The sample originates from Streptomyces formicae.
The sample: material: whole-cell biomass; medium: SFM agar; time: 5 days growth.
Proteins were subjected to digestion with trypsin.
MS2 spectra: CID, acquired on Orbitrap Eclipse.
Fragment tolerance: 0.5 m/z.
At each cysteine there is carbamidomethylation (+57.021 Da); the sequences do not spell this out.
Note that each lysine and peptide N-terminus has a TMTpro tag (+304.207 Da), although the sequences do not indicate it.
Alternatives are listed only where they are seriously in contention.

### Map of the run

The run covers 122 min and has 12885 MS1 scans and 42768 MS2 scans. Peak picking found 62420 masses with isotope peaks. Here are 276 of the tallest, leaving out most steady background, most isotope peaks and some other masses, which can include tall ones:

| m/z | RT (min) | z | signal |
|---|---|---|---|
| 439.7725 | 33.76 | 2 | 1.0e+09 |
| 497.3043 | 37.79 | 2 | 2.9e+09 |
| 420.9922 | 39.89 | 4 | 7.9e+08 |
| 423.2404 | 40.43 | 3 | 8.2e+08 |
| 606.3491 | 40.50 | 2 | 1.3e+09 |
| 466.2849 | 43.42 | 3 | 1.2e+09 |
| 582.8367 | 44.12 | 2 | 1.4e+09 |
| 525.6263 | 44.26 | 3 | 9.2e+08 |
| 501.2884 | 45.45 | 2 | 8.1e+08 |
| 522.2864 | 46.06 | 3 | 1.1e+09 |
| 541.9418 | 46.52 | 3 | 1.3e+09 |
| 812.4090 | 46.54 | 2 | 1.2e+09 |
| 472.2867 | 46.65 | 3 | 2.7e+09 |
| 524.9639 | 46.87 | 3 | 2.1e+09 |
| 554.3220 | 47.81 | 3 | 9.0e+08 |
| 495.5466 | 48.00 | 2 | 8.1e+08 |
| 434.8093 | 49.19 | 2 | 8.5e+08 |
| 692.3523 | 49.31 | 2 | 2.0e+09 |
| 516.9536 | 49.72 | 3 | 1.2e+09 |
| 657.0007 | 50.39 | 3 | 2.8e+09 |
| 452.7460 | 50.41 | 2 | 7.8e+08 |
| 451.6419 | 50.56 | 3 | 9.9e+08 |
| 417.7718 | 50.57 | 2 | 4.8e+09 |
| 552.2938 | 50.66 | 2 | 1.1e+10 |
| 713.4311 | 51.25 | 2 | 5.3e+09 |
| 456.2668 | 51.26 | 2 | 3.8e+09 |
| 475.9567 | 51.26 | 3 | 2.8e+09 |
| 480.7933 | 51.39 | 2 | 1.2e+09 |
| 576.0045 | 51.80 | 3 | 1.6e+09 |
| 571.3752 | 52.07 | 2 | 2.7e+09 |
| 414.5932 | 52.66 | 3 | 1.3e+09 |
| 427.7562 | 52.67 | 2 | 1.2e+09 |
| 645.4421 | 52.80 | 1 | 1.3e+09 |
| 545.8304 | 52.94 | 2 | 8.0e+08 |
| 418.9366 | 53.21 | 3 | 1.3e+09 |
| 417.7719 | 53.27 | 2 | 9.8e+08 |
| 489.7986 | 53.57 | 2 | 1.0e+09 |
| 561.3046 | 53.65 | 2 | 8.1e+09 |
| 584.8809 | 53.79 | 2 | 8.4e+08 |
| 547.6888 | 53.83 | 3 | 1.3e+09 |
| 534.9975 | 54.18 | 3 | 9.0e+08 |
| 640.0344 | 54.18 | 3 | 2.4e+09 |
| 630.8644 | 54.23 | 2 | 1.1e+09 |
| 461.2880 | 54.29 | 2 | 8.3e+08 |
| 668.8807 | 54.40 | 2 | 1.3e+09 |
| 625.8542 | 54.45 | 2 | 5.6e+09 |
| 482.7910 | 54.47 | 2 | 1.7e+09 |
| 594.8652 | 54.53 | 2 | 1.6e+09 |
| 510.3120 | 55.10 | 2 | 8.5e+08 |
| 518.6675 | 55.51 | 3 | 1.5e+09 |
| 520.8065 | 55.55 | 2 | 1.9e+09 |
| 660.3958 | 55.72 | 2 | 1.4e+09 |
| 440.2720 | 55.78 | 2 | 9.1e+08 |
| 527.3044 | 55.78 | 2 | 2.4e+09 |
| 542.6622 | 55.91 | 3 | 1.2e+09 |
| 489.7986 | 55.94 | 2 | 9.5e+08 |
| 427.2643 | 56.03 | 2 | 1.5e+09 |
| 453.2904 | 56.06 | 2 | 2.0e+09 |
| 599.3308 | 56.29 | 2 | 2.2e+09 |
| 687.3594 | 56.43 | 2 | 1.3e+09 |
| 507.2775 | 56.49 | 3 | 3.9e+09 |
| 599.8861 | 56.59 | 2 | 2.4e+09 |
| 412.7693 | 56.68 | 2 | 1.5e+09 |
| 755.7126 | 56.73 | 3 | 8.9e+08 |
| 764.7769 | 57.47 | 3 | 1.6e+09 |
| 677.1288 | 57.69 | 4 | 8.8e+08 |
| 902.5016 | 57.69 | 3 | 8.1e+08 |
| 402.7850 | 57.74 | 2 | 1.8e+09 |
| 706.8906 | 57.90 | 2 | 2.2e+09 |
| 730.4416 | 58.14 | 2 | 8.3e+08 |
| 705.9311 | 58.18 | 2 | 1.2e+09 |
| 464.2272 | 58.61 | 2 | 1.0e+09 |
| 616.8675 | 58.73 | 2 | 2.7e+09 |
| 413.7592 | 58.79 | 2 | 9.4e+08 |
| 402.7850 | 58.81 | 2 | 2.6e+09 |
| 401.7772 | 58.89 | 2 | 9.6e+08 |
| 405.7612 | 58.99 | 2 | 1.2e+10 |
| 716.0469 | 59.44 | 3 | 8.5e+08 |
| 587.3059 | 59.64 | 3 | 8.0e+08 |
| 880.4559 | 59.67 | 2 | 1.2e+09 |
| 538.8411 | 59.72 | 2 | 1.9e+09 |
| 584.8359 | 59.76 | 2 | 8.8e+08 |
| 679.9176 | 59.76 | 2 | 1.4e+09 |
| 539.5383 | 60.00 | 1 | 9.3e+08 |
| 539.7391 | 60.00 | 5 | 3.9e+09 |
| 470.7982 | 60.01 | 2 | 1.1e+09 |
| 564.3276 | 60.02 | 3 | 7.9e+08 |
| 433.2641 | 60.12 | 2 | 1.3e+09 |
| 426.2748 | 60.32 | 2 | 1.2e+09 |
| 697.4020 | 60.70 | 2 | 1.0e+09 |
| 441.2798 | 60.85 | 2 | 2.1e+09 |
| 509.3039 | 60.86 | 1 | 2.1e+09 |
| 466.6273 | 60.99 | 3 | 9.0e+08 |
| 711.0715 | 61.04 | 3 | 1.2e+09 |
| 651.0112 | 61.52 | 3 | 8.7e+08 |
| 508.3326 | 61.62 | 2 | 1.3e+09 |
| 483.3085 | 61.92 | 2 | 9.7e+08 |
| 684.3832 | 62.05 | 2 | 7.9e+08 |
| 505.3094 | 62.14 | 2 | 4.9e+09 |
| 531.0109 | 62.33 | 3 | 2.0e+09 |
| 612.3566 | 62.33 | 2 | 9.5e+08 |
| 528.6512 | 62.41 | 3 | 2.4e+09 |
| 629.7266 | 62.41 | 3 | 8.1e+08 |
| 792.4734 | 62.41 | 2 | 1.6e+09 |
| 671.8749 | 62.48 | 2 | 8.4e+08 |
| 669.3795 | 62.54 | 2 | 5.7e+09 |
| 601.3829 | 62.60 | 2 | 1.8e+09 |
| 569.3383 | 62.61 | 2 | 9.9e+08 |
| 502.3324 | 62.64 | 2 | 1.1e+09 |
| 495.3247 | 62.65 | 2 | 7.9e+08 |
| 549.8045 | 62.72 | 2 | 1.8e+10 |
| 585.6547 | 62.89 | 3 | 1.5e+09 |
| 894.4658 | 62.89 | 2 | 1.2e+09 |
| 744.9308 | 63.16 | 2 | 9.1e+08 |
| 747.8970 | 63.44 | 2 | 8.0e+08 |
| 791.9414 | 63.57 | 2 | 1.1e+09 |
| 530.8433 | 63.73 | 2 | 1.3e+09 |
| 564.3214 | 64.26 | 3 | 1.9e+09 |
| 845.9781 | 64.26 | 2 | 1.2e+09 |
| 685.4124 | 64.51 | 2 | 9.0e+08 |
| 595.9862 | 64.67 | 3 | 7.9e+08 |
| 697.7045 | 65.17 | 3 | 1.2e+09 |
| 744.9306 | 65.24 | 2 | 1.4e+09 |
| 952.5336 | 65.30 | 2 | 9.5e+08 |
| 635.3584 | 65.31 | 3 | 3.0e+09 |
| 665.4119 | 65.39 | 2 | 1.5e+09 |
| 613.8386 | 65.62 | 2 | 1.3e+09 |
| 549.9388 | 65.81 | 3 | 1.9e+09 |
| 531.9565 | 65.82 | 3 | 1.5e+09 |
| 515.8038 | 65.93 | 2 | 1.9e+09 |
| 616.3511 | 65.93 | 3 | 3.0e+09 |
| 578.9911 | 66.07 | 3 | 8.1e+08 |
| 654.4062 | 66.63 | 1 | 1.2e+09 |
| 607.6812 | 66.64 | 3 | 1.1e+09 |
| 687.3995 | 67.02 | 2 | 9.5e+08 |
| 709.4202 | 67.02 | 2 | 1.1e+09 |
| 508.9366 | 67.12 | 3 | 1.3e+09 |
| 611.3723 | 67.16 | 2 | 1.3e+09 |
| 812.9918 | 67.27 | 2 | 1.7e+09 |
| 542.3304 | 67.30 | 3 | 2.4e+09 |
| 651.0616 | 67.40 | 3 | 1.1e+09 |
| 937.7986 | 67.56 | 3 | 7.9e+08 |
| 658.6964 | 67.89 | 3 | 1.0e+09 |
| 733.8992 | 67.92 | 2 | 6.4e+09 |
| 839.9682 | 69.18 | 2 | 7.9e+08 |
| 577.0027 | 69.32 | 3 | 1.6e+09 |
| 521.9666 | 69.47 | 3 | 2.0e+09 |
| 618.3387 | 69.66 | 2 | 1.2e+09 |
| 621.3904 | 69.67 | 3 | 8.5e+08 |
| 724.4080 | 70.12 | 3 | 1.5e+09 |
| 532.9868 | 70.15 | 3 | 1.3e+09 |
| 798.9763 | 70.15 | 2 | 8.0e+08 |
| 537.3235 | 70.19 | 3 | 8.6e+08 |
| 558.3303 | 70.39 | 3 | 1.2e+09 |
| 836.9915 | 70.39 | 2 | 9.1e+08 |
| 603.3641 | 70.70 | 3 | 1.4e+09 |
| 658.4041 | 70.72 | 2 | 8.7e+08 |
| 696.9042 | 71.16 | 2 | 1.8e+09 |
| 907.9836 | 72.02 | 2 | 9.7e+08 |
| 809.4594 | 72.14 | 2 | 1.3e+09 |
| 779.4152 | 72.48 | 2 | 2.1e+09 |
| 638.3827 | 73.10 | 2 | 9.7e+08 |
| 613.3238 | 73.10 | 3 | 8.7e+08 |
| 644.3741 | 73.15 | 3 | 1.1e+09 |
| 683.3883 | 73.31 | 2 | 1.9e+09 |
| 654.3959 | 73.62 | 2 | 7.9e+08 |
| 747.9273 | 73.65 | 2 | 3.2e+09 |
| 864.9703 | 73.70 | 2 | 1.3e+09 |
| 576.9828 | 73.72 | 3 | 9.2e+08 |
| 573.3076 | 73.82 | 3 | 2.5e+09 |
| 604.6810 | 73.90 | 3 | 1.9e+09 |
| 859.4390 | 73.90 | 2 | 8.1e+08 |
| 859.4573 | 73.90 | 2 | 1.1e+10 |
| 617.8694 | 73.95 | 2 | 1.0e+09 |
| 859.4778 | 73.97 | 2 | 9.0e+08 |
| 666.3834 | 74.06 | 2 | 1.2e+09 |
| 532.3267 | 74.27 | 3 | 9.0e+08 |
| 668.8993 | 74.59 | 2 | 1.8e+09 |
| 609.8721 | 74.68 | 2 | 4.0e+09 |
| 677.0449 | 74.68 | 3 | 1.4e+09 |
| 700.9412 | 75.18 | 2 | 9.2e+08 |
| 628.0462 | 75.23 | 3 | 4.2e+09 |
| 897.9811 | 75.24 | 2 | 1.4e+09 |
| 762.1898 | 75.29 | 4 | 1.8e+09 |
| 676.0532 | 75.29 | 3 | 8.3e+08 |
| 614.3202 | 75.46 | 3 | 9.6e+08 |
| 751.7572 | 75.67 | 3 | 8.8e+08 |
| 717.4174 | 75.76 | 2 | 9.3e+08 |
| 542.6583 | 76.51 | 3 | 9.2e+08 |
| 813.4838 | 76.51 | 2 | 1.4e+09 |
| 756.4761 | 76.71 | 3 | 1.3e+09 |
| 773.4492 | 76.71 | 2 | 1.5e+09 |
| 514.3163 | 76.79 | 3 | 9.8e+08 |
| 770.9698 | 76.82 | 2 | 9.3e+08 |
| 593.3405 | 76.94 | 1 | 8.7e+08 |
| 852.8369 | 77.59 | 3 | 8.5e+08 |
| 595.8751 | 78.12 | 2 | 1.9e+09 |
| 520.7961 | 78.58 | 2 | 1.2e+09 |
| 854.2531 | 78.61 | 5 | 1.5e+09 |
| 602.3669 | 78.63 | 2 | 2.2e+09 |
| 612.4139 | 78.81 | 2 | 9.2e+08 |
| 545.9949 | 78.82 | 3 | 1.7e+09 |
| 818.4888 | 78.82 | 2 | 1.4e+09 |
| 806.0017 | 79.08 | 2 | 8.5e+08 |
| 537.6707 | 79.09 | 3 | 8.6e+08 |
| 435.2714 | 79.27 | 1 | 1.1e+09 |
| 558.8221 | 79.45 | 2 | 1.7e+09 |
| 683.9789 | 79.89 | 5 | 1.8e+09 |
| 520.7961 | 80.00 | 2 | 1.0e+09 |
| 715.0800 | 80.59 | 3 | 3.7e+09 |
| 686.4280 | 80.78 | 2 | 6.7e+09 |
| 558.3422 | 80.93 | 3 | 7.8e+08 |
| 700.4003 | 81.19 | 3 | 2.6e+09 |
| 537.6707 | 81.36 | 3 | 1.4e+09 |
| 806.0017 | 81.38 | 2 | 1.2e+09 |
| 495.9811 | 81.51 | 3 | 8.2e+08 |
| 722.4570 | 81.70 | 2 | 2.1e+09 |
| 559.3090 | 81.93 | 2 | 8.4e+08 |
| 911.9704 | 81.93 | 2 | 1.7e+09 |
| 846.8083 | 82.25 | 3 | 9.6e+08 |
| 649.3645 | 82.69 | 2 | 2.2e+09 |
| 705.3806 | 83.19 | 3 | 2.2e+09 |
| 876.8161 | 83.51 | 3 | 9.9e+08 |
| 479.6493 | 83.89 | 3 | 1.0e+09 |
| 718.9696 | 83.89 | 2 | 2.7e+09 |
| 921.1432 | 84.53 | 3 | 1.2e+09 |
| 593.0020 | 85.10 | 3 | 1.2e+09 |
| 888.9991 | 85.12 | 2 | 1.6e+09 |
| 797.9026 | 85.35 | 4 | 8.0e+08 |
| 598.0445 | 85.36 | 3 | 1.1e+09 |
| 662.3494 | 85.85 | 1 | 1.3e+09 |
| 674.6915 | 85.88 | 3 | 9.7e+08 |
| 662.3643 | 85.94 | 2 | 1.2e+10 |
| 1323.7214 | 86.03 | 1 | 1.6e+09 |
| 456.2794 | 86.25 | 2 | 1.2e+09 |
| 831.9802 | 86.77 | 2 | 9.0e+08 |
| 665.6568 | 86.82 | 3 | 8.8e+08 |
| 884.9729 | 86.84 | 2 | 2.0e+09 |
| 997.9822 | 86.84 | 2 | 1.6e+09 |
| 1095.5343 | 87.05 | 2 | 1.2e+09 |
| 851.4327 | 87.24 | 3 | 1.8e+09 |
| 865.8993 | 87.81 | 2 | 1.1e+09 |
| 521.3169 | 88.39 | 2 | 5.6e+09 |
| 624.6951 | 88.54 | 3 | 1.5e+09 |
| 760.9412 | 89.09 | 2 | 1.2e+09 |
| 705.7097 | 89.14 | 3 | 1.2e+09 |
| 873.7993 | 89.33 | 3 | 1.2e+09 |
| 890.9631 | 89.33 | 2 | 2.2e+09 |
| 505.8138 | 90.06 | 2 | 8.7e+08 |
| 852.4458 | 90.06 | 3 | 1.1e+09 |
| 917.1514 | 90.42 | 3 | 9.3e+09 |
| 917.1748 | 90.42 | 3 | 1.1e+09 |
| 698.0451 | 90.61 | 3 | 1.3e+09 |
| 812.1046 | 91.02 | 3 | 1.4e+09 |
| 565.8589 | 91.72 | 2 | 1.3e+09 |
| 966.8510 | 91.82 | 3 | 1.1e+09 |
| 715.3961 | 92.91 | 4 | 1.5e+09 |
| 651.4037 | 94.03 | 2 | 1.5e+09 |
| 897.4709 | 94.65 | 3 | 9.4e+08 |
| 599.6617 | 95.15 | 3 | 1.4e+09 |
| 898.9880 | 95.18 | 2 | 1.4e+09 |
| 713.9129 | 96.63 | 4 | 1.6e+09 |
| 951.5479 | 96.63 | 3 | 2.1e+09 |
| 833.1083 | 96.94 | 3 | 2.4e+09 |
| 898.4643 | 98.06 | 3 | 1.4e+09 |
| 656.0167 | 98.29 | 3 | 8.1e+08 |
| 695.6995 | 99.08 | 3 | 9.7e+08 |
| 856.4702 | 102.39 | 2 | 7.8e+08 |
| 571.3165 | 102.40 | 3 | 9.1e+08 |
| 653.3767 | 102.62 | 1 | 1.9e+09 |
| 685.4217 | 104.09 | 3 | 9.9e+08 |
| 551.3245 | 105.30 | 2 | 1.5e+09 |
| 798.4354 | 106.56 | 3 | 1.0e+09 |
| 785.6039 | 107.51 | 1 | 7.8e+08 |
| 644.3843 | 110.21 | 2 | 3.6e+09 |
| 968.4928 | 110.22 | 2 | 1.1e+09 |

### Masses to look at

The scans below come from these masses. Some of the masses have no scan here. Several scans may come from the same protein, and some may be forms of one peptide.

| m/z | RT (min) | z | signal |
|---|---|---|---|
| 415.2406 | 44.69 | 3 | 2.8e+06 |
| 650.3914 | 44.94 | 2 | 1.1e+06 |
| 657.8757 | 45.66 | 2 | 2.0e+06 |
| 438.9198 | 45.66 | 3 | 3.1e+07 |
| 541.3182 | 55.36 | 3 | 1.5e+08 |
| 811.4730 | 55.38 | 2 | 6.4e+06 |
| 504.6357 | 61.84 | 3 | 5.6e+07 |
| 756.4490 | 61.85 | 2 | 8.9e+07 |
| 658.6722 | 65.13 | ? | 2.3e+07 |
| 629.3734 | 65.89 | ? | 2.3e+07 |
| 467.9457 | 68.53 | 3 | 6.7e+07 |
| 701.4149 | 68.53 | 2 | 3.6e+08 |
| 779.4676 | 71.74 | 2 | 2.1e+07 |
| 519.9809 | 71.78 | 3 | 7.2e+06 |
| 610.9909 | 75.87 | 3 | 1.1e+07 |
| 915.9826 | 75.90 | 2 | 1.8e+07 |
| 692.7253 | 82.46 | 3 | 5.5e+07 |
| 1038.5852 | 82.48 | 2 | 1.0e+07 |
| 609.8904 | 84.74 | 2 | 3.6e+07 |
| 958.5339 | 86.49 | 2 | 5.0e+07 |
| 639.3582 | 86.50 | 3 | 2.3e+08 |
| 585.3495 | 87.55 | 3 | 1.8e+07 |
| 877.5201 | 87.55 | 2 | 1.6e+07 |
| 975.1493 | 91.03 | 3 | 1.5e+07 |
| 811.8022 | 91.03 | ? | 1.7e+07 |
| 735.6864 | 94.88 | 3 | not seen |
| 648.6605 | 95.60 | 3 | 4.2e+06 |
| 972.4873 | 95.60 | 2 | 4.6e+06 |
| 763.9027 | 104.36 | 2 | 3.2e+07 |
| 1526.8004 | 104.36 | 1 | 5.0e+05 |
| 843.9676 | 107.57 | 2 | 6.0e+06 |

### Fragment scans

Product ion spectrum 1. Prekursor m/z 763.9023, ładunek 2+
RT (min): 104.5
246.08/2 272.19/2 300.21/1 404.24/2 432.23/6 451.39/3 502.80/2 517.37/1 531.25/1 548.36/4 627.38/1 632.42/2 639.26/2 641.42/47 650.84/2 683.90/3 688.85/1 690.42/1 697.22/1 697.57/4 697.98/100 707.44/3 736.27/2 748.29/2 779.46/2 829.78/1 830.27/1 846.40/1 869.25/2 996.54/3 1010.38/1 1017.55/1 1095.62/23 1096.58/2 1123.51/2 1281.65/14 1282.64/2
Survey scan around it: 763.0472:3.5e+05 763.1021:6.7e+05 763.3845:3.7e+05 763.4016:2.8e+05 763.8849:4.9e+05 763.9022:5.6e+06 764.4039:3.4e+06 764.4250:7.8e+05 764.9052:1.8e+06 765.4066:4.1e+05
Possible sequences:
- VLDFGCVWIN (99%)
Protein: 4-aminobutyraldehyde dehydrogenase (KY5_5811, A0A291QGJ3)
Fragment assignments:
432.23: y3
531.25: y4
996.54: b6
1095.62: b7
1281.65: b8
1096.58: b7 isotope
1282.64: b8 isotope

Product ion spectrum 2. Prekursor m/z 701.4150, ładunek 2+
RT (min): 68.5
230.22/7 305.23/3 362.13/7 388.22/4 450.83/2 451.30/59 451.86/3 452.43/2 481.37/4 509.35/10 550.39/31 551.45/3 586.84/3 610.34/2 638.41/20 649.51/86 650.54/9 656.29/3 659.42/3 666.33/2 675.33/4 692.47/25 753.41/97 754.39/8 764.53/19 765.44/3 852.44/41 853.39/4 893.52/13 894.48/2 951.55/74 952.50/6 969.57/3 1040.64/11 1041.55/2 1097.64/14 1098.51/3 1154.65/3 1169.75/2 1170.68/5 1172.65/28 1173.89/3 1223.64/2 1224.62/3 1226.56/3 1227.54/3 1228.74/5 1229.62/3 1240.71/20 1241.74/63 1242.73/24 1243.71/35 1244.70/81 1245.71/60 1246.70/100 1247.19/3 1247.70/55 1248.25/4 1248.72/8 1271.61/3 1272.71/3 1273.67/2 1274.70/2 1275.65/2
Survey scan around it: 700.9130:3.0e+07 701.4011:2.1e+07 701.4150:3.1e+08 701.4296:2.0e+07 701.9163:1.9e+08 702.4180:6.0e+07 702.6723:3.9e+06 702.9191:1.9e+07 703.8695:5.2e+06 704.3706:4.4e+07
Possible sequences:
- GFEDVVK (99%)
Protein: Xaa-Pro aminopeptidase (KY5_3975, A0A291QC02)
Fragment assignments:
451.30: y1
550.39: y2
649.51: y3
764.53: y4
893.52: y5
1040.64: y6
362.13: b1
509.35: b2
638.41: b3
753.41: b4
852.44: b5
951.55: b6
481.37: a2
610.34: a3
692.47: parent-H2O^2+
551.45: y2 isotope
650.54: y3 isotope
754.39: b4 isotope
765.44: y4 isotope
853.39: b5 isotope
894.48: y5 isotope
952.50: b6 isotope
1041.55: y6 isotope

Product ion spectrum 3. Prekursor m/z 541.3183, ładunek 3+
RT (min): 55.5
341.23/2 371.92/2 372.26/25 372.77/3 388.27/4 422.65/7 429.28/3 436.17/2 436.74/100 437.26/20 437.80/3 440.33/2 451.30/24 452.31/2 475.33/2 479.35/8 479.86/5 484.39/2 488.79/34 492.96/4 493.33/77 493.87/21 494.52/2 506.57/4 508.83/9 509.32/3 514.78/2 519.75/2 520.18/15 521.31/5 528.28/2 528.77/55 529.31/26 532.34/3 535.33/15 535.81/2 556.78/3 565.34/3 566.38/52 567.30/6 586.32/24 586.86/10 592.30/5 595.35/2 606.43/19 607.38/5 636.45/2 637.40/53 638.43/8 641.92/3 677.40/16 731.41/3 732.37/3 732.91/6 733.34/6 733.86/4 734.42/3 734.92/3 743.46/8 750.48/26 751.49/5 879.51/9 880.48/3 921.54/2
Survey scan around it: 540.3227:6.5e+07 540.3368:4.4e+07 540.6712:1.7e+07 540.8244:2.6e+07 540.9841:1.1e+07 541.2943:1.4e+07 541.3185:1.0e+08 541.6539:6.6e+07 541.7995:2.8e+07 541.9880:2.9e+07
Possible sequences:
- STIHELADK (99%)
Protein: Putative membrane protein (KY5_2011c, A0A291Q5N9)
Fragment assignments:
451.30: y1
566.38: y2
637.40: y3
750.48: y4
879.51: y5
440.33: y5^2+
508.83: y6^2+
565.34: y7^2+
606.43: b3
743.46: b4
372.26: b4^2+
436.74: b5^2+
528.77: b7^2+
586.32: b8^2+
493.33: b2 or b6^2+
535.33: parent-H2O^3+
452.31: y1 isotope
567.30: y2 isotope
607.38: b3 isotope
638.43: y3 isotope
751.49: y4 isotope
880.48: y5 isotope

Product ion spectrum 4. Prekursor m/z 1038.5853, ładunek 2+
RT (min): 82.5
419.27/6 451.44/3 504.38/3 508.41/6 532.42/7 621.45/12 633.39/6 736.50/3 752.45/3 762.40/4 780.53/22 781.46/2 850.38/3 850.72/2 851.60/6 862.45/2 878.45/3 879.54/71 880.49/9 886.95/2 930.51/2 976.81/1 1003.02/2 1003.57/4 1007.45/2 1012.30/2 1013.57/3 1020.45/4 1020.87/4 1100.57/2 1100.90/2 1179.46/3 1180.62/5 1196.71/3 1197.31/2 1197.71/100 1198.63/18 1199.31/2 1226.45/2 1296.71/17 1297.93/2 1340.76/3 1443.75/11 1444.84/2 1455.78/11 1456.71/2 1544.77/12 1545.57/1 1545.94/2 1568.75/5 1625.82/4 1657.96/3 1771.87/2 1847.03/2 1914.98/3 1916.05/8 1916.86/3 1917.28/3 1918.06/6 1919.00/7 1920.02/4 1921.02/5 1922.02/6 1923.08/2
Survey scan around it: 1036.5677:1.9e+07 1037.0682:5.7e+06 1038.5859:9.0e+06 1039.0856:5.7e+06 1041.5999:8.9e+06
Possible sequences:
- NITFVPSYNDLGK (99%)
Protein: Putative secreted protein (KY5_5924c, A0A291QH58)
Fragment assignments:
451.44: y1
508.41: y2
621.45: y3
736.50: y4
850.38: y5
1013.57: y6
1100.57: y7
1197.71: y8
1296.71: y9
1443.75: y10
1544.77: y11
1657.96: y12
419.27: b1
532.42: b2
633.39: b3
780.53: b4
879.54: b5
1340.76: b9
1455.78: b10
1568.75: b11
1625.82: b12
1180.62: y8-NH3
762.40: b4-H2O
504.38: a2
752.45: a4
851.60: a5
781.46: b4 isotope
880.49: b5 isotope
1198.63: y8 isotope
1444.84: y10 isotope
1456.71: b10 isotope

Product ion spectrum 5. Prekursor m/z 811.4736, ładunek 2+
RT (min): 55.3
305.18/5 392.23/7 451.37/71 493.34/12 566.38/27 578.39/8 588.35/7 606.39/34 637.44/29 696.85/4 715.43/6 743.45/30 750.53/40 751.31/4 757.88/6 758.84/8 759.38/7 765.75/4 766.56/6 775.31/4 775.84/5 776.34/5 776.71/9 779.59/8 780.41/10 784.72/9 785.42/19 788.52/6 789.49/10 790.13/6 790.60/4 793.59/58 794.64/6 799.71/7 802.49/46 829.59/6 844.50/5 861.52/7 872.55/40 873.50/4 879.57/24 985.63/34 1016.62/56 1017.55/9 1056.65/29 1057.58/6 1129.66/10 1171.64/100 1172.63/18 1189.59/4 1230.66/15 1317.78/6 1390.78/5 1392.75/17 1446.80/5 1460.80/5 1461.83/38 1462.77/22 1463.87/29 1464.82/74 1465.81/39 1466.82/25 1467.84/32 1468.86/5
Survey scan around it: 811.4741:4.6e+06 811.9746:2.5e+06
The same neutral mass as scan 3, at another charge and at about the same time. The peaks in common include that scan's b3, b4, y1, y2, y3, y4 and y5.
Possible sequences:
- STIHELADK (99%)
Protein: Putative membrane protein (KY5_2011c, A0A291Q5N9)
Fragment assignments:
451.37: y1
566.38: y2
637.44: y3
750.53: y4
879.57: y5
1016.62: y6
1129.66: y7
1230.66: y8
392.23: b1
493.34: b2
606.39: b3
743.45: b4
872.55: b5
985.63: b6
1056.65: b7
1171.64: b8
861.52: y5-H2O
588.35: b3-H2O
578.39: a3
715.43: a4
844.50: a5
802.49: parent-H2O^2+
873.50: b5 isotope
1017.55: y6 isotope
1057.58: b7 isotope
1172.63: b8 isotope

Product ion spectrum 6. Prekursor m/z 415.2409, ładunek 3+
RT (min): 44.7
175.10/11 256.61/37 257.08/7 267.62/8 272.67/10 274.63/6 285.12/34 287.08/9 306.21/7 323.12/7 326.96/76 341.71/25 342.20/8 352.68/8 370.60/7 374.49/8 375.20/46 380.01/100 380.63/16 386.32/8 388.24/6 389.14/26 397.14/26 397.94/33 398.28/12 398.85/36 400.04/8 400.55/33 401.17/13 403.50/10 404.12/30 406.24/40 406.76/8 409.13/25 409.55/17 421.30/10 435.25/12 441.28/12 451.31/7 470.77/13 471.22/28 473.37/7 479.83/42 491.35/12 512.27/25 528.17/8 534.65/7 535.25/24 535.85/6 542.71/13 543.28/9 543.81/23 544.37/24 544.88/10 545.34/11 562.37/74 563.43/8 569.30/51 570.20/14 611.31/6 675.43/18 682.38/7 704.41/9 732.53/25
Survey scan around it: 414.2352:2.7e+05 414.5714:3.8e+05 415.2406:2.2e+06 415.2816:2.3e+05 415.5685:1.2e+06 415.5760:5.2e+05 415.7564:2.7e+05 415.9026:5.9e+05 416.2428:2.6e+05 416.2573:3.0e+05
Possible sequences:
- VSALGHAER (99%)
Protein: Uncharacterized protein (KY5_3963c, A0A291QB99)
Fragment assignments:
175.10: y1
375.20: y3
512.27: y4
256.61: y4^2+
569.30: y5
285.12: y5^2+
682.38: y6
341.71: y6^2+
491.35: b2
562.37: b3
675.43: b4
732.53: b5
435.25: b6^2+
470.77: b7^2+
535.25: b8^2+
473.37: b2-H2O
544.37: b3-H2O
409.55: parent-H2O^3+
563.43: b3 isotope
570.20: y5 isotope

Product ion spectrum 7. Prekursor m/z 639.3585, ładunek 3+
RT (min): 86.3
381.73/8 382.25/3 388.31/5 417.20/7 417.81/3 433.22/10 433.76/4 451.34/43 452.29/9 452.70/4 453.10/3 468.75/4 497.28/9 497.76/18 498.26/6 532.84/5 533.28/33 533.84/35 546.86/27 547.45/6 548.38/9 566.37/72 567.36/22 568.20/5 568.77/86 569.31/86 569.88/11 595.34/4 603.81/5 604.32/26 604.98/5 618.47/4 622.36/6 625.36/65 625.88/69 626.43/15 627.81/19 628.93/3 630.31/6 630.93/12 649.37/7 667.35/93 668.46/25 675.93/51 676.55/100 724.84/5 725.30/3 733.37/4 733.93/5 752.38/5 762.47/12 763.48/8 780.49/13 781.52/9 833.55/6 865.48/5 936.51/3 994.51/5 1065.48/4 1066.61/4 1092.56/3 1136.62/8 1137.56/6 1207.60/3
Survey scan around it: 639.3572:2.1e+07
Possible sequences:
- GFDAGIEAALTDK (99%)
Protein: Xaa-Pro aminopeptidase (KY5_3975, A0A291QC02)
Fragment assignments:
451.34: y1
566.37: y2
667.35: y3
780.49: y4
752.38: b5
865.48: b6
994.51: b7
497.76: b7^2+
1065.48: b8
533.28: b8^2+
1136.62: b9
568.77: b9^2+
625.36: b10^2+
675.93: b11^2+
733.37: b12^2+
548.38: y2-H2O
649.37: y3-H2O
762.47: y4-H2O
833.55: y5-H2O
433.22: b6^2+ or y1-H2O
452.29: y1 isotope
567.36: y2 isotope
668.46: y3 isotope
1137.56: b9 isotope

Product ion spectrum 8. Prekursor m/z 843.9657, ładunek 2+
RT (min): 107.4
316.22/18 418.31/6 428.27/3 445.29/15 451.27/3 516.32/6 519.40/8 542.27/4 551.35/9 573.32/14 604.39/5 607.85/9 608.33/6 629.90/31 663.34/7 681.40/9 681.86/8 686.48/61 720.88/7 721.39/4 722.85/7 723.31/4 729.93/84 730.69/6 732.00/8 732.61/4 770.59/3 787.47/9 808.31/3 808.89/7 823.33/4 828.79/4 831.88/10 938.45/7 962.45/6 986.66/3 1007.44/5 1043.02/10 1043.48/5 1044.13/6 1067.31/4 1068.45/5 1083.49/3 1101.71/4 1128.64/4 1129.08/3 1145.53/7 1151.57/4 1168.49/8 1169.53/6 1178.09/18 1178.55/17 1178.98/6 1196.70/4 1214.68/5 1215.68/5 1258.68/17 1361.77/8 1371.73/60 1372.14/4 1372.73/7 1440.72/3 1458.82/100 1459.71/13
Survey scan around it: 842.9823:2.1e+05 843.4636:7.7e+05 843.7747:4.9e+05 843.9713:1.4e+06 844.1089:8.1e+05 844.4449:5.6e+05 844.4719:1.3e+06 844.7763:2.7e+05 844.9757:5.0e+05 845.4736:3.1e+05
Possible sequences:
- WLPDAEEIISPL (50%)
- WLPDAEELISPL (50%)
Protein: DNA primase/polymerase bifunctional N-terminal domain-containing protein (KY5_3560, A0A291QAJ0)
Fragment assignments (best match):
316.22: y3
542.27: y5
986.66: y9
1083.49: y10
1196.70: y11
604.39: b2
1145.53: b7
1258.68: b8
1371.73: b9
1458.82: b10
1178.55: y11-H2O
1440.72: b10-H2O
1459.71: b10 isotope

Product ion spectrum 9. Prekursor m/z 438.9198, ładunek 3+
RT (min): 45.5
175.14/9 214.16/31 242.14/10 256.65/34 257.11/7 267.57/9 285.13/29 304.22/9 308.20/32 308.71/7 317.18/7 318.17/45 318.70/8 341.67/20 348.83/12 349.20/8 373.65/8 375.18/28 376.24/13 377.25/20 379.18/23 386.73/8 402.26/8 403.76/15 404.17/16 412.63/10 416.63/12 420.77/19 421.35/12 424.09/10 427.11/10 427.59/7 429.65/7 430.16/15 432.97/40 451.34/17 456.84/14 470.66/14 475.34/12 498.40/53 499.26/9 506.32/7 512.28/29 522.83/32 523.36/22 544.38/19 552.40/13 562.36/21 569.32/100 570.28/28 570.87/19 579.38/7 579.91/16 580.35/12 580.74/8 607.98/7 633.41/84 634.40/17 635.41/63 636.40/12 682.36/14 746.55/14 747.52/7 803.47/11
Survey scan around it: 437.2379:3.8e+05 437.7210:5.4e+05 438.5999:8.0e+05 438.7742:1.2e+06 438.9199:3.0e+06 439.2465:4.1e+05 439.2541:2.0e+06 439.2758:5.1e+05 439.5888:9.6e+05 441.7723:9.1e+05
Relative to scan 6, this peptide measures about 71.04 Da heavier. Shared peaks include scan 6's y1, y3, y4, y4^2+, y5, y5^2+, y6 and y6^2+. Moved by the same mass, divided by the ion's charge: scan 6's b2 to 562.36 (b3 here), b3 to 633.41 (b4 here), b4 to 746.55 (b5 here), b5 to 803.47 (b6 here), b7^2+ to 506.32 (b8^2+ here).
Possible sequences:
- AVSALGHAER (99%)
Protein: Uncharacterized protein (KY5_3963c, A0A291QB99)
Fragment assignments:
175.14: y1
304.22: y2
375.18: y3
512.28: y4
256.65: y4^2+
569.32: y5
285.13: y5^2+
682.36: y6
341.67: y6^2+
377.25: y7^2+
420.77: y8^2+
475.34: b2
562.36: b3
633.41: b4
317.18: b4^2+
746.55: b5
373.65: b5^2+
803.47: b6
402.26: b6^2+
506.32: b8^2+
570.87: b9^2+
544.38: b3-H2O
470.66: b7^2+ or y9^2+
432.97: parent-H2O^3+
570.28: y5 isotope
634.40: b4 isotope
747.52: b5 isotope

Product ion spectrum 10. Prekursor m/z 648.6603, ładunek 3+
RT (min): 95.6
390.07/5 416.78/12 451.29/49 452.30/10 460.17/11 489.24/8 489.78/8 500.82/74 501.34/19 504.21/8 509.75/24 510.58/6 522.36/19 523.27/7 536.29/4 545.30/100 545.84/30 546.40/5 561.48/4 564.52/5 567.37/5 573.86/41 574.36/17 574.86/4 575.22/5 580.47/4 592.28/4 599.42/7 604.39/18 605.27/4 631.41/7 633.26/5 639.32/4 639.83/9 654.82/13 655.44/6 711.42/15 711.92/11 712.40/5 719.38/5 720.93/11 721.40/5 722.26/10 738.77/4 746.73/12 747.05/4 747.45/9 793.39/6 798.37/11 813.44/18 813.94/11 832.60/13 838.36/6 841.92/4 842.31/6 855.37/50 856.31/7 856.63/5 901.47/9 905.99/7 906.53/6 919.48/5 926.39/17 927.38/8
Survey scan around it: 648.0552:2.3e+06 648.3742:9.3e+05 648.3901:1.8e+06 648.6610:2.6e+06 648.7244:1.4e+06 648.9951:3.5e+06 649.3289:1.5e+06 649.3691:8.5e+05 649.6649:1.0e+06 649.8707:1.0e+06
Possible sequences:
- AVEDISVAGFFNAGQD (90%)
Protein: 4-aminobutyraldehyde dehydrogenase (KY5_5811, A0A291QGJ3)
Fragment assignments:
504.21: y5
798.37: y7
855.37: y8
926.39: y9
604.39: b3
719.38: b4
832.60: b5
919.48: b6
545.30: b8^2+
573.86: b9^2+
720.93: b11^2+
813.44: b13^2+
841.92: b14^2+
905.99: b15^2+
633.26: y6-H2O
901.47: b6-H2O
711.92: b11-H2O^2+
605.27: b3 isotope
856.31: y8 isotope
927.38: y9 isotope

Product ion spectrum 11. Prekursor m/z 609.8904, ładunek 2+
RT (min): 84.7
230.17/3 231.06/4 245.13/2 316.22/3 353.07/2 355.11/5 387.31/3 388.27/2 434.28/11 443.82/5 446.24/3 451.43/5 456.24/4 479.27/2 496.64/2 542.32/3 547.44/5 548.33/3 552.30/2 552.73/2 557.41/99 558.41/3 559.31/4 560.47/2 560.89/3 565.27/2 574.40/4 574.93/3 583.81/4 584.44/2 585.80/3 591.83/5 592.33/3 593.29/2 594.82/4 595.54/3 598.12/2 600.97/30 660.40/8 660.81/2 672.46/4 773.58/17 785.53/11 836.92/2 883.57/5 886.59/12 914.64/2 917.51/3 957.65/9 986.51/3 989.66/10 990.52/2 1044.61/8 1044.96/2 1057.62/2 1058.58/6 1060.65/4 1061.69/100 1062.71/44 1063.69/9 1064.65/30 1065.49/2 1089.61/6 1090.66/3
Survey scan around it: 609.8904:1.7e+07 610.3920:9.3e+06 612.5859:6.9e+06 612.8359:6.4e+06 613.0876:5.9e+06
Possible sequences:
- ELLLLASR (99%)
Protein: Putative DNA-binding protein (KY5_1255, A0A291Q431)
Fragment assignments:
446.24: y4
559.31: y5
672.46: y6
785.53: y7
434.28: b1
547.44: b2
660.40: b3
773.58: b4
886.59: b5
957.65: b6
1044.61: b7
245.13: y2-NH3
316.22: y3-NH3
542.32: y5-NH3
600.97: parent-H2O^2+
560.47: y5 isotope

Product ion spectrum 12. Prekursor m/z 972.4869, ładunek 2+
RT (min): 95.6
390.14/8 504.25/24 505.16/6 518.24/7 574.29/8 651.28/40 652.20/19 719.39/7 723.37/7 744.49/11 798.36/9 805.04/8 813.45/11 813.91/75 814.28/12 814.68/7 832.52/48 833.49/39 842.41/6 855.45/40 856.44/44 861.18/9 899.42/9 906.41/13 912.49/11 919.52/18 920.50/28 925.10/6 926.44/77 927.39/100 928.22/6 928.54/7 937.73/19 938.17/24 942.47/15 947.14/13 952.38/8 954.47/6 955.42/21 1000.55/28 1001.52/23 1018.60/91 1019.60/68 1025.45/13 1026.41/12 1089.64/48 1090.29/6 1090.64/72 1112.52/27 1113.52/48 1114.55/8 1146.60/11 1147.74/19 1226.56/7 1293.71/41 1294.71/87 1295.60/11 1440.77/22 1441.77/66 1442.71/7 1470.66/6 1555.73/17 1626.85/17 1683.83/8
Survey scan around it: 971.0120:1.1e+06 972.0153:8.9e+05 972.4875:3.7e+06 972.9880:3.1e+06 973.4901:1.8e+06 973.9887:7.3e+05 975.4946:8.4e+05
Same neutral mass as scan 10, at another charge and at about the same time. Shared peaks include that scan's b4, b5, b6, y5, y7, y8 and y9.
Possible sequences:
- AVEDISVAGFFNAGQD (99%)
Protein: 4-aminobutyraldehyde dehydrogenase (KY5_5811, A0A291QGJ3)
Fragment assignments:
390.14: y4
504.25: y5
651.28: y6
798.36: y7
855.45: y8
926.44: y9
1025.45: y10
1112.52: y11
719.39: b4
832.52: b5
919.52: b6
1018.60: b7
1089.64: b8
1146.60: b9
1293.71: b10
1440.77: b11
1000.55: b7-H2O
505.16: y5 isotope
652.20: y6 isotope
1001.52: b7-H2O isotope
1019.60: b7 isotope

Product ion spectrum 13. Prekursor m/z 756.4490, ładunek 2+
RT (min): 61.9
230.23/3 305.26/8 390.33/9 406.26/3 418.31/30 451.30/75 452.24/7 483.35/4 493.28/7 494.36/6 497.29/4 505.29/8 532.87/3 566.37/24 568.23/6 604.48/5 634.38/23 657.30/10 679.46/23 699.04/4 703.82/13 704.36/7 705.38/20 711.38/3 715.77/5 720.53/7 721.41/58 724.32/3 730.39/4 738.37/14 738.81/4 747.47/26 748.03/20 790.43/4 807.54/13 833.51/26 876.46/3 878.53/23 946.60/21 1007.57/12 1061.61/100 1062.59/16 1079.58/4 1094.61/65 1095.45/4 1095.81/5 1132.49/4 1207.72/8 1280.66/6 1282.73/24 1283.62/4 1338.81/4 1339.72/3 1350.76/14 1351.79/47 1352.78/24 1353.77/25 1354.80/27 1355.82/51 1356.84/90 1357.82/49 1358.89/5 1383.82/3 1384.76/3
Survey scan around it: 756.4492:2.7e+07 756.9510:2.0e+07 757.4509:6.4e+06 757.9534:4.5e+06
Possible sequences:
- LSEAQLDK (99%)
Protein: Uncharacterized protein (KY5_3963c, A0A291QB99)
Fragment assignments:
451.30: y1
566.37: y2
679.46: y3
807.54: y4
878.53: y5
1007.57: y6
1094.61: y7
418.31: b1
505.29: b2
634.38: b3
705.38: b4
833.51: b5
946.60: b6
1061.61: b7
790.43: y4-NH3
390.33: a1
747.47: parent-H2O^2+
452.24: y1 isotope
1062.59: b7 isotope
1095.45: y7 isotope

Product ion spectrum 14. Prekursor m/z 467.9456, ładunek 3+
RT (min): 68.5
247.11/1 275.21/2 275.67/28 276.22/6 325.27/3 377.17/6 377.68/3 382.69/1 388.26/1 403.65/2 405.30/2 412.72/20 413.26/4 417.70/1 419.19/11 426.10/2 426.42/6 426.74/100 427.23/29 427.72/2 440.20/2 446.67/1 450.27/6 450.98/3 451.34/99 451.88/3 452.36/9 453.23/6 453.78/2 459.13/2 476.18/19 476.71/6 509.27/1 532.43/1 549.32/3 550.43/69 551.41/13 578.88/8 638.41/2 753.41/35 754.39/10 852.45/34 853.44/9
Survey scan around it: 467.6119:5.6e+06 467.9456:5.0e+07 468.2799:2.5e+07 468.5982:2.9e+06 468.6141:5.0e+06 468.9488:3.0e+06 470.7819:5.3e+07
The same neutral mass as scan 2, in a different charge state and at about the same time. The peaks in common include scan 2's b2, b3, b4, b5, y1 and y2.
Possible sequences:
- GFEDVVK (99%)
Protein: Xaa-Pro aminopeptidase (KY5_3975, A0A291QC02)
Fragment assignments:
451.34: y1
550.43: y2
275.67: y2^2+
325.27: y3^2+
509.27: b2
638.41: b3
753.41: b4
377.17: b4^2+
852.45: b5
426.74: b5^2+
476.18: b6^2+
551.41: y2 isotope
754.39: b4 isotope
853.44: b5 isotope

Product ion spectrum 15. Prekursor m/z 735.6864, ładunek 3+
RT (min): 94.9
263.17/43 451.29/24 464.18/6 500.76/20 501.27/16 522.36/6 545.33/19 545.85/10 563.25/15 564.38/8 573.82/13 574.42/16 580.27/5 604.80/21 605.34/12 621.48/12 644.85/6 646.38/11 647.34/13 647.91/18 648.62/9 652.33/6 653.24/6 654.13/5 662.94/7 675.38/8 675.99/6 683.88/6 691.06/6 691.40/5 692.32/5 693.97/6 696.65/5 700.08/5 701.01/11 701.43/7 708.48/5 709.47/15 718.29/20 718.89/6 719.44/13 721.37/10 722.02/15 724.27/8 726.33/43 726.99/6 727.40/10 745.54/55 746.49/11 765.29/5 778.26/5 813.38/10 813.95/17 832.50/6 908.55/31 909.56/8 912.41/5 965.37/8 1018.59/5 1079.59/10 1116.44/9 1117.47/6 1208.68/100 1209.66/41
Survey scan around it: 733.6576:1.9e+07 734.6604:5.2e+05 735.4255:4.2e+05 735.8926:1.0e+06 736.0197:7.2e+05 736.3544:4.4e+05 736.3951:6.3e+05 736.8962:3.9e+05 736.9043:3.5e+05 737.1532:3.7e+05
Compared with scan 12, this peptide measures about 261.08 Da heavier. Recurring here: scan 12's b5 and b7. Shifted by that mass: scan 12's y5 to 765.29 (y7 here), y6 to 912.41 (y8 here), y8 to 1116.44 (y10 here).
Possible sequences:
- AVEDISVAGFFNAGQDCT (90%)
Protein: 4-aminobutyraldehyde dehydrogenase (KY5_5811, A0A291QGJ3)
Fragment assignments:
580.27: y5
765.29: y7
912.41: y8
1116.44: y10
832.50: b5
1018.59: b7
545.33: b8^2+
573.82: b9^2+
647.34: b10^2+
721.37: b11^2+
813.38: b13^2+
563.25: y5-NH3
701.43: b4-H2O
691.40: a4
1117.47: y10 isotope

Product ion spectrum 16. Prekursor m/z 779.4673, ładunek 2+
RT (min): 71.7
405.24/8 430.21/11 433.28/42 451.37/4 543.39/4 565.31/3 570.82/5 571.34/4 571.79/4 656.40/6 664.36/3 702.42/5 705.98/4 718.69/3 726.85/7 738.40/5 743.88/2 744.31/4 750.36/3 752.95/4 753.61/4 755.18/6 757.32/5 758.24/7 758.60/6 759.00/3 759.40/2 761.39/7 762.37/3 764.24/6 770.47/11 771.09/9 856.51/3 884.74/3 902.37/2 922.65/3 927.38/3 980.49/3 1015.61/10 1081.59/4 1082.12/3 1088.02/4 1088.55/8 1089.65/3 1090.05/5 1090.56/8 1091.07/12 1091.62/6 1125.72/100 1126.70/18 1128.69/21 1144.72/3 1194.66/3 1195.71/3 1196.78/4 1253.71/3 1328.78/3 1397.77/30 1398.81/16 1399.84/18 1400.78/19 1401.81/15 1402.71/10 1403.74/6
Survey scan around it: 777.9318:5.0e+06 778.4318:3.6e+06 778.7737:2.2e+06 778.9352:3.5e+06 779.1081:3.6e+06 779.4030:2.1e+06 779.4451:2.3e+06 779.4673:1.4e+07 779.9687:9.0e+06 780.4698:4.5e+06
Possible sequences:
- QPTASILLPTGR (99%)
Protein: DNA primase/polymerase bifunctional N-terminal domain-containing protein (KY5_3560, A0A291QAJ0)
Fragment assignments:
430.21: y4
543.39: y5
656.40: y6
856.51: y8
1125.72: y11
433.28: b1
702.42: b4
902.37: b6
1015.61: b7
1128.69: b8
405.24: a1
761.39: a5
770.47: parent-H2O^2+
1126.70: y11 isotope

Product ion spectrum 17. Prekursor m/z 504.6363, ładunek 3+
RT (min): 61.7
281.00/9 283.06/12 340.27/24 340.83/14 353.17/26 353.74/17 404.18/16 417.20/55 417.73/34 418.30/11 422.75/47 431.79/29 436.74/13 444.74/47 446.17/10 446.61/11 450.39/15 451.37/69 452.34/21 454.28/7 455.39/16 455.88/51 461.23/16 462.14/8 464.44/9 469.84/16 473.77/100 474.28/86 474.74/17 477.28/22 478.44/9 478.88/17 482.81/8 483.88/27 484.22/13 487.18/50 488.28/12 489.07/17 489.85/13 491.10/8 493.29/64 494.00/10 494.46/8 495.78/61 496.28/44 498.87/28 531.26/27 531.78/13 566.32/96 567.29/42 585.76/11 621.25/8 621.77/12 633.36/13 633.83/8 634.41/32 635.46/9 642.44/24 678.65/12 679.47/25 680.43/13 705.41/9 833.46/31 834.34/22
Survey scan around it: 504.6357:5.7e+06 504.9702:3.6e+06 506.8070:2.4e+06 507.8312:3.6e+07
The same neutral mass as scan 13, in a different charge state and at about the same time. The peaks in common include that scan's b3, b4, b5, y1, y2 and y3.
Possible sequences:
- LSEAQLDK (99%)
Protein: Uncharacterized protein (KY5_3963c, A0A291QB99)
Fragment assignments:
451.37: y1
566.32: y2
679.47: y3
634.41: b3
705.41: b4
353.17: b4^2+
833.46: b5
417.20: b5^2+
473.77: b6^2+
531.26: b7^2+
452.34: y1 isotope
567.29: y2 isotope
635.46: b3 isotope
680.43: y3 isotope

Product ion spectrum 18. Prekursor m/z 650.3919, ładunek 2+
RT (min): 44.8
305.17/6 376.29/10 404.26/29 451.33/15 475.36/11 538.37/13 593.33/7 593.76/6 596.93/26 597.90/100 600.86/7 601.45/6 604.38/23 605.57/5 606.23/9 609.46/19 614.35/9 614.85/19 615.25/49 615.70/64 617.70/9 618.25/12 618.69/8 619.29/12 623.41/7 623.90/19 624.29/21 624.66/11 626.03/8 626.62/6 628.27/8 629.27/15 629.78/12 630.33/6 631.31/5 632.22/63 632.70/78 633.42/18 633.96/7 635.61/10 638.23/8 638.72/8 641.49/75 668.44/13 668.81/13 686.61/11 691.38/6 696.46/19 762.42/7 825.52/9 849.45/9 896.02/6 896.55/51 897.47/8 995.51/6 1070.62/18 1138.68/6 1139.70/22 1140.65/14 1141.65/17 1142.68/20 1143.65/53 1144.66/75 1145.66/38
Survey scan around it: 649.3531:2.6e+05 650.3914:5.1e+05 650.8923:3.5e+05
Possible sequences:
- VAESASK (99%)
Protein: 4-aminobutyraldehyde dehydrogenase (KY5_5811, A0A291QGJ3)
Fragment assignments:
451.33: y1
538.37: y2
609.46: y3
696.46: y4
825.52: y5
896.55: y6
404.26: b1
475.36: b2
604.38: b3
691.38: b4
762.42: b5
849.45: b6
376.29: a1
641.49: parent-H2O^2+
605.57: b3 isotope
897.47: y6 isotope

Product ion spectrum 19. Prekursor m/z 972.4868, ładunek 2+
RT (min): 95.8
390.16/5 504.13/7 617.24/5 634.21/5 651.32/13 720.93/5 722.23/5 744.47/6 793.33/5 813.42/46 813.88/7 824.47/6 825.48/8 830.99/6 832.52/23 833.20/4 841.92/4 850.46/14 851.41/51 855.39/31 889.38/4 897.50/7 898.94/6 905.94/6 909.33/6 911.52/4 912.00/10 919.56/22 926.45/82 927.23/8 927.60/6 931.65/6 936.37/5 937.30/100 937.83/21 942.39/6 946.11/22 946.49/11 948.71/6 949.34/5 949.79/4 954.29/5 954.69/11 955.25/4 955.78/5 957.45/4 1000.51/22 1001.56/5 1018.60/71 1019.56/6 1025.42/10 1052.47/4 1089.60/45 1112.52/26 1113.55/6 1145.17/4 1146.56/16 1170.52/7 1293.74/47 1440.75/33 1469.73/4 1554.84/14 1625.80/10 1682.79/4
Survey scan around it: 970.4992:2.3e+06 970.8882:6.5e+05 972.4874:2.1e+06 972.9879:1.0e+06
Same neutral mass as scan 10, in a different charge state and at about the same time. The peaks in common include scan 10's b5, b6, y5, y8 and y9.
Possible sequences:
- AVEDISVAGFFNAGQD (99%)
Protein: 4-aminobutyraldehyde dehydrogenase (KY5_5811, A0A291QGJ3)
Fragment assignments:
390.16: y4
504.13: y5
651.32: y6
855.39: y8
926.45: y9
1025.42: y10
1112.52: y11
1469.73: y14
832.52: b5
919.56: b6
1018.60: b7
1089.60: b8
1146.56: b9
1293.74: b10
1440.75: b11
1554.84: b12
1625.80: b13
1682.79: b14
634.21: y6-NH3
909.33: y9-NH3
1000.51: b7-H2O
1019.56: b7 isotope
1113.55: y11 isotope

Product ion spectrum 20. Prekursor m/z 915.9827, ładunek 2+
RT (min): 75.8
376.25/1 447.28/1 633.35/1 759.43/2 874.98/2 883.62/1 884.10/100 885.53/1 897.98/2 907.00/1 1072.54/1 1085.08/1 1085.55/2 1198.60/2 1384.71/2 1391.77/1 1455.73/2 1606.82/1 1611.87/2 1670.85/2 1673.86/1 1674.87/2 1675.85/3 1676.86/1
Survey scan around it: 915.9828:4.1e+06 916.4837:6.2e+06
Possible sequences:
- AAGEYM[Oxidation]EGLTSIIR (90%)
Protein: 4-aminobutyraldehyde dehydrogenase (KY5_5811, A0A291QGJ3)
Fragment assignments:
759.43: y7
1455.73: y13
376.25: b1
447.28: b2
633.35: b4
1072.54: b7

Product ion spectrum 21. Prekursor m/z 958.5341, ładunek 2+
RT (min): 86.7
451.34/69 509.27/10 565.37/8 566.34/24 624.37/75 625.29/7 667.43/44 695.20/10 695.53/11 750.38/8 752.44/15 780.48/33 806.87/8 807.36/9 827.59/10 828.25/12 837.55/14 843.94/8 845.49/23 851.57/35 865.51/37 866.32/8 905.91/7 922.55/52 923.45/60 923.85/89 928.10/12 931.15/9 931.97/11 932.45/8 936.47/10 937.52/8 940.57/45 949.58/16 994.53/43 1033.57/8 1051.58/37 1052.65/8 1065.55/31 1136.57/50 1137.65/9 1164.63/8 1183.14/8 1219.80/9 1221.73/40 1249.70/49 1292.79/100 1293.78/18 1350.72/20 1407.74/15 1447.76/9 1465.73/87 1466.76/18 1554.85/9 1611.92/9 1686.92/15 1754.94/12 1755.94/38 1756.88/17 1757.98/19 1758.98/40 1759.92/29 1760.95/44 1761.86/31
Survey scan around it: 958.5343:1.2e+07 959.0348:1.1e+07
The same neutral mass as scan 7, in a different charge state and at about the same time. Recurring here: scan 7's b6, b7, b8, b9, y1, y2, y3 and y4.
Possible sequences:
- GFDAGIEAALTDK (99%)
Protein: Xaa-Pro aminopeptidase (KY5_3975, A0A291QC02)
Fragment assignments:
451.34: y1
566.34: y2
667.43: y3
780.48: y4
851.57: y5
922.55: y6
1051.58: y7
1164.63: y8
1221.73: y9
1292.79: y10
1407.74: y11
1554.85: y12
509.27: b2
624.37: b3
752.44: b5
865.51: b6
994.53: b7
1065.55: b8
1136.57: b9
1249.70: b10
1350.72: b11
1465.73: b12
1033.57: y7-H2O
1447.76: b12-H2O
695.53: y11-H2O^2+ or b4
949.58: parent-H2O^2+
625.29: b3 isotope
866.32: b6 isotope
1052.65: y7 isotope
1137.65: b9 isotope
1293.78: y10 isotope
1466.76: b12 isotope

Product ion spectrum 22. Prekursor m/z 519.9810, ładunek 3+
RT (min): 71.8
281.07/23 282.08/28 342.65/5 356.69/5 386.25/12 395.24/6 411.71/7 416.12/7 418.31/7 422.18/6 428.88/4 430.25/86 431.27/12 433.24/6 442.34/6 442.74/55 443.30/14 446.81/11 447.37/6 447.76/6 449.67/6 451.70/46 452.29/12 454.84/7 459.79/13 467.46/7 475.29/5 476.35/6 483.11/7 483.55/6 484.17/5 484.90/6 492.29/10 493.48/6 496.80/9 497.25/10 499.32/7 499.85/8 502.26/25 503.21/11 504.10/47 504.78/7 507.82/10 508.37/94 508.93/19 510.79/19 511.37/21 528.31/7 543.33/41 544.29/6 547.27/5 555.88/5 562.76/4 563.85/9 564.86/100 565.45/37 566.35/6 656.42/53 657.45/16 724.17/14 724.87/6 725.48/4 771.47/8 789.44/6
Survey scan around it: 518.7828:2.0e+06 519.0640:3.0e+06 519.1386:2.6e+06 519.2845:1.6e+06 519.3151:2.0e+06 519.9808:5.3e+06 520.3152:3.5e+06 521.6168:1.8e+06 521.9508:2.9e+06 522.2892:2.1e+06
The same neutral mass as scan 16, in a different charge state and at about the same time. Recurring here: that scan's b1, y4, y5 and y6.
Possible sequences:
- QPTASILLPTGR (99%)
Protein: DNA primase/polymerase bifunctional N-terminal domain-containing protein (KY5_3560, A0A291QAJ0)
Fragment assignments:
430.25: y4
543.33: y5
656.42: y6
428.88: y8^2+
433.24: b1
789.44: b5
451.70: b6^2+
508.37: b7^2+
564.86: b8^2+
771.47: b5-H2O
442.74: b6-H2O^2+
502.26: a2
431.27: y4 isotope
544.29: y5 isotope
657.45: y6 isotope

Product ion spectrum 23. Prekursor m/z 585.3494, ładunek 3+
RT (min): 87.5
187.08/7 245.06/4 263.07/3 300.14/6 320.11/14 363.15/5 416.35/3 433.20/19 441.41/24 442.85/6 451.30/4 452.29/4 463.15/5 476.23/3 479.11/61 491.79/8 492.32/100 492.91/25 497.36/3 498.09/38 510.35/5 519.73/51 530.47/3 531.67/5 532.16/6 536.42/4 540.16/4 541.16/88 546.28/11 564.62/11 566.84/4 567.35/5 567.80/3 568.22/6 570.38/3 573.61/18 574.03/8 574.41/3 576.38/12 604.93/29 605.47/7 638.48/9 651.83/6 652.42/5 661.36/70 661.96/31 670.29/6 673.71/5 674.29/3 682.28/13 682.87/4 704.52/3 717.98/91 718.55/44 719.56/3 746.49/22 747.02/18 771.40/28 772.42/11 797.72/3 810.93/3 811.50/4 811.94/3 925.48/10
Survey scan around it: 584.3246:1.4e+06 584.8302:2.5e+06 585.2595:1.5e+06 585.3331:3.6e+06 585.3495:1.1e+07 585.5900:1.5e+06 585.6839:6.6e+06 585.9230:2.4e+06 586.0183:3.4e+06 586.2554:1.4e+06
Possible sequences:
- FKVPQILGED (99%)
Protein: Aspartyl/glutamyl-tRNA(Asn/Gln) amidotransferase subunit C (gatC, A0A291QGV7)
Fragment assignments:
263.07: y2
320.11: y3
433.20: y4
546.28: y5
674.29: y6
771.40: y7
492.32: b3^2+
541.16: b4^2+
604.93: b5^2+
661.36: b6^2+
717.98: b7^2+
746.49: b8^2+
245.06: y2-H2O
772.42: y7 isotope

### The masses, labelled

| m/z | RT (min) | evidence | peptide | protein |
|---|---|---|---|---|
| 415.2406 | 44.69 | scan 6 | VSALGHAER | Uncharacterized protein (A0A291QB99) |
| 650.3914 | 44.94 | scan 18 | VAESASK | 4-aminobutyraldehyde dehydrogenase (A0A291QGJ3) |
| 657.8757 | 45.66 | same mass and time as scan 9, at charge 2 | AVSALGHAER | Uncharacterized protein (A0A291QB99) |
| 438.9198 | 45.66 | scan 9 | AVSALGHAER | Uncharacterized protein (A0A291QB99) |
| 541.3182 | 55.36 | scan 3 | STIHELADK | Putative membrane protein (A0A291Q5N9) |
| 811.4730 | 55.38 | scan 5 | STIHELADK | Putative membrane protein (A0A291Q5N9) |
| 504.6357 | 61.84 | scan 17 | LSEAQLDK | Uncharacterized protein (A0A291QB99) |
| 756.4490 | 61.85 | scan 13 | LSEAQLDK | Uncharacterized protein (A0A291QB99) |
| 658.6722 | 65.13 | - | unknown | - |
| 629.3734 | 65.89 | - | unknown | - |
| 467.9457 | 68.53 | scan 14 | GFEDVVK | Xaa-Pro aminopeptidase (A0A291QC02) |
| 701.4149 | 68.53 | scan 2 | GFEDVVK | Xaa-Pro aminopeptidase (A0A291QC02) |
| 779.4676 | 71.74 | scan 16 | QPTASILLPTGR | DNA primase/polymerase bifunctional N-terminal domain-containing protein (A0A291QAJ0) |
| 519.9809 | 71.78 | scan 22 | QPTASILLPTGR | DNA primase/polymerase bifunctional N-terminal domain-containing protein (A0A291QAJ0) |
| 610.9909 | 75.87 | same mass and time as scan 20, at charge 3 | AAGEYM[Oxidation]EGLTSIIR | 4-aminobutyraldehyde dehydrogenase (A0A291QGJ3) |
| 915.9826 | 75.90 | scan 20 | AAGEYM[Oxidation]EGLTSIIR | 4-aminobutyraldehyde dehydrogenase (A0A291QGJ3) |
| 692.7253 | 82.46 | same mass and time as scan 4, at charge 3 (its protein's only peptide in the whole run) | NITFVPSYNDLGK | Putative secreted protein (A0A291QH58) (rests on one peptide) |
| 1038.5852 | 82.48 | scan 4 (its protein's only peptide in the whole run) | NITFVPSYNDLGK | Putative secreted protein (A0A291QH58) (rests on one peptide) |
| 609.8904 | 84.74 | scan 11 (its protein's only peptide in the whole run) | ELLLLASR | Putative DNA-binding protein (A0A291Q431) (rests on one peptide) |
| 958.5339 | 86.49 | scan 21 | GFDAGIEAALTDK | Xaa-Pro aminopeptidase (A0A291QC02) |
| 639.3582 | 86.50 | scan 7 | GFDAGIEAALTDK | Xaa-Pro aminopeptidase (A0A291QC02) |
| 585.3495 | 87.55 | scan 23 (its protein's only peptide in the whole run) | FKVPQILGED | gatC (rests on one peptide) |
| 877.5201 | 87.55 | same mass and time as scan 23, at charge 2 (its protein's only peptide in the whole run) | FKVPQILGED | gatC (rests on one peptide) |
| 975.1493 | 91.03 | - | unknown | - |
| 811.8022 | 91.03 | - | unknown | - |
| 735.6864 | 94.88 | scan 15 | AVEDISVAGFFNAGQDCT | 4-aminobutyraldehyde dehydrogenase (A0A291QGJ3) |
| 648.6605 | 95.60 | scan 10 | AVEDISVAGFFNAGQD | 4-aminobutyraldehyde dehydrogenase (A0A291QGJ3) |
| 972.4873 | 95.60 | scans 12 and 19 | AVEDISVAGFFNAGQD | 4-aminobutyraldehyde dehydrogenase (A0A291QGJ3) |
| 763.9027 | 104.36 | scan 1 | VLDFGCVWIN | 4-aminobutyraldehyde dehydrogenase (A0A291QGJ3) |
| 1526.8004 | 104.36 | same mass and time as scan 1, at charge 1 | VLDFGCVWIN | 4-aminobutyraldehyde dehydrogenase (A0A291QGJ3) |
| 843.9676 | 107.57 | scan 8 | WLPDAEEIISPL (I or L uncertain) | DNA primase/polymerase bifunctional N-terminal domain-containing protein (A0A291QAJ0) |

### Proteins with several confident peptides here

- Scans 1, 10, 12, 15, 18, 19 and 20: 5 peptides of 4-aminobutyraldehyde dehydrogenase (KY5_5811, A0A291QGJ3). These scans cover residues 128-141, 237-243, 269-286 and 427-436 of its 479 residues.
- Scans 2, 7, 14 and 21: 2 peptides of Xaa-Pro aminopeptidase (KY5_3975, A0A291QC02). These scans cover residues 187-199 and 237-243 of its 487 residues.
- Scans 6, 9, 13 and 17: 3 peptides of Uncharacterized protein (KY5_3963c, A0A291QB99). These scans cover residues 34-43 and 51-58 of its 81 residues.
- Scans 8, 16 and 22: 2 peptides of DNA primase/polymerase bifunctional N-terminal domain-containing protein (KY5_3560, A0A291QAJ0). These scans cover residues 88-99 and 198-209 of its 219 residues.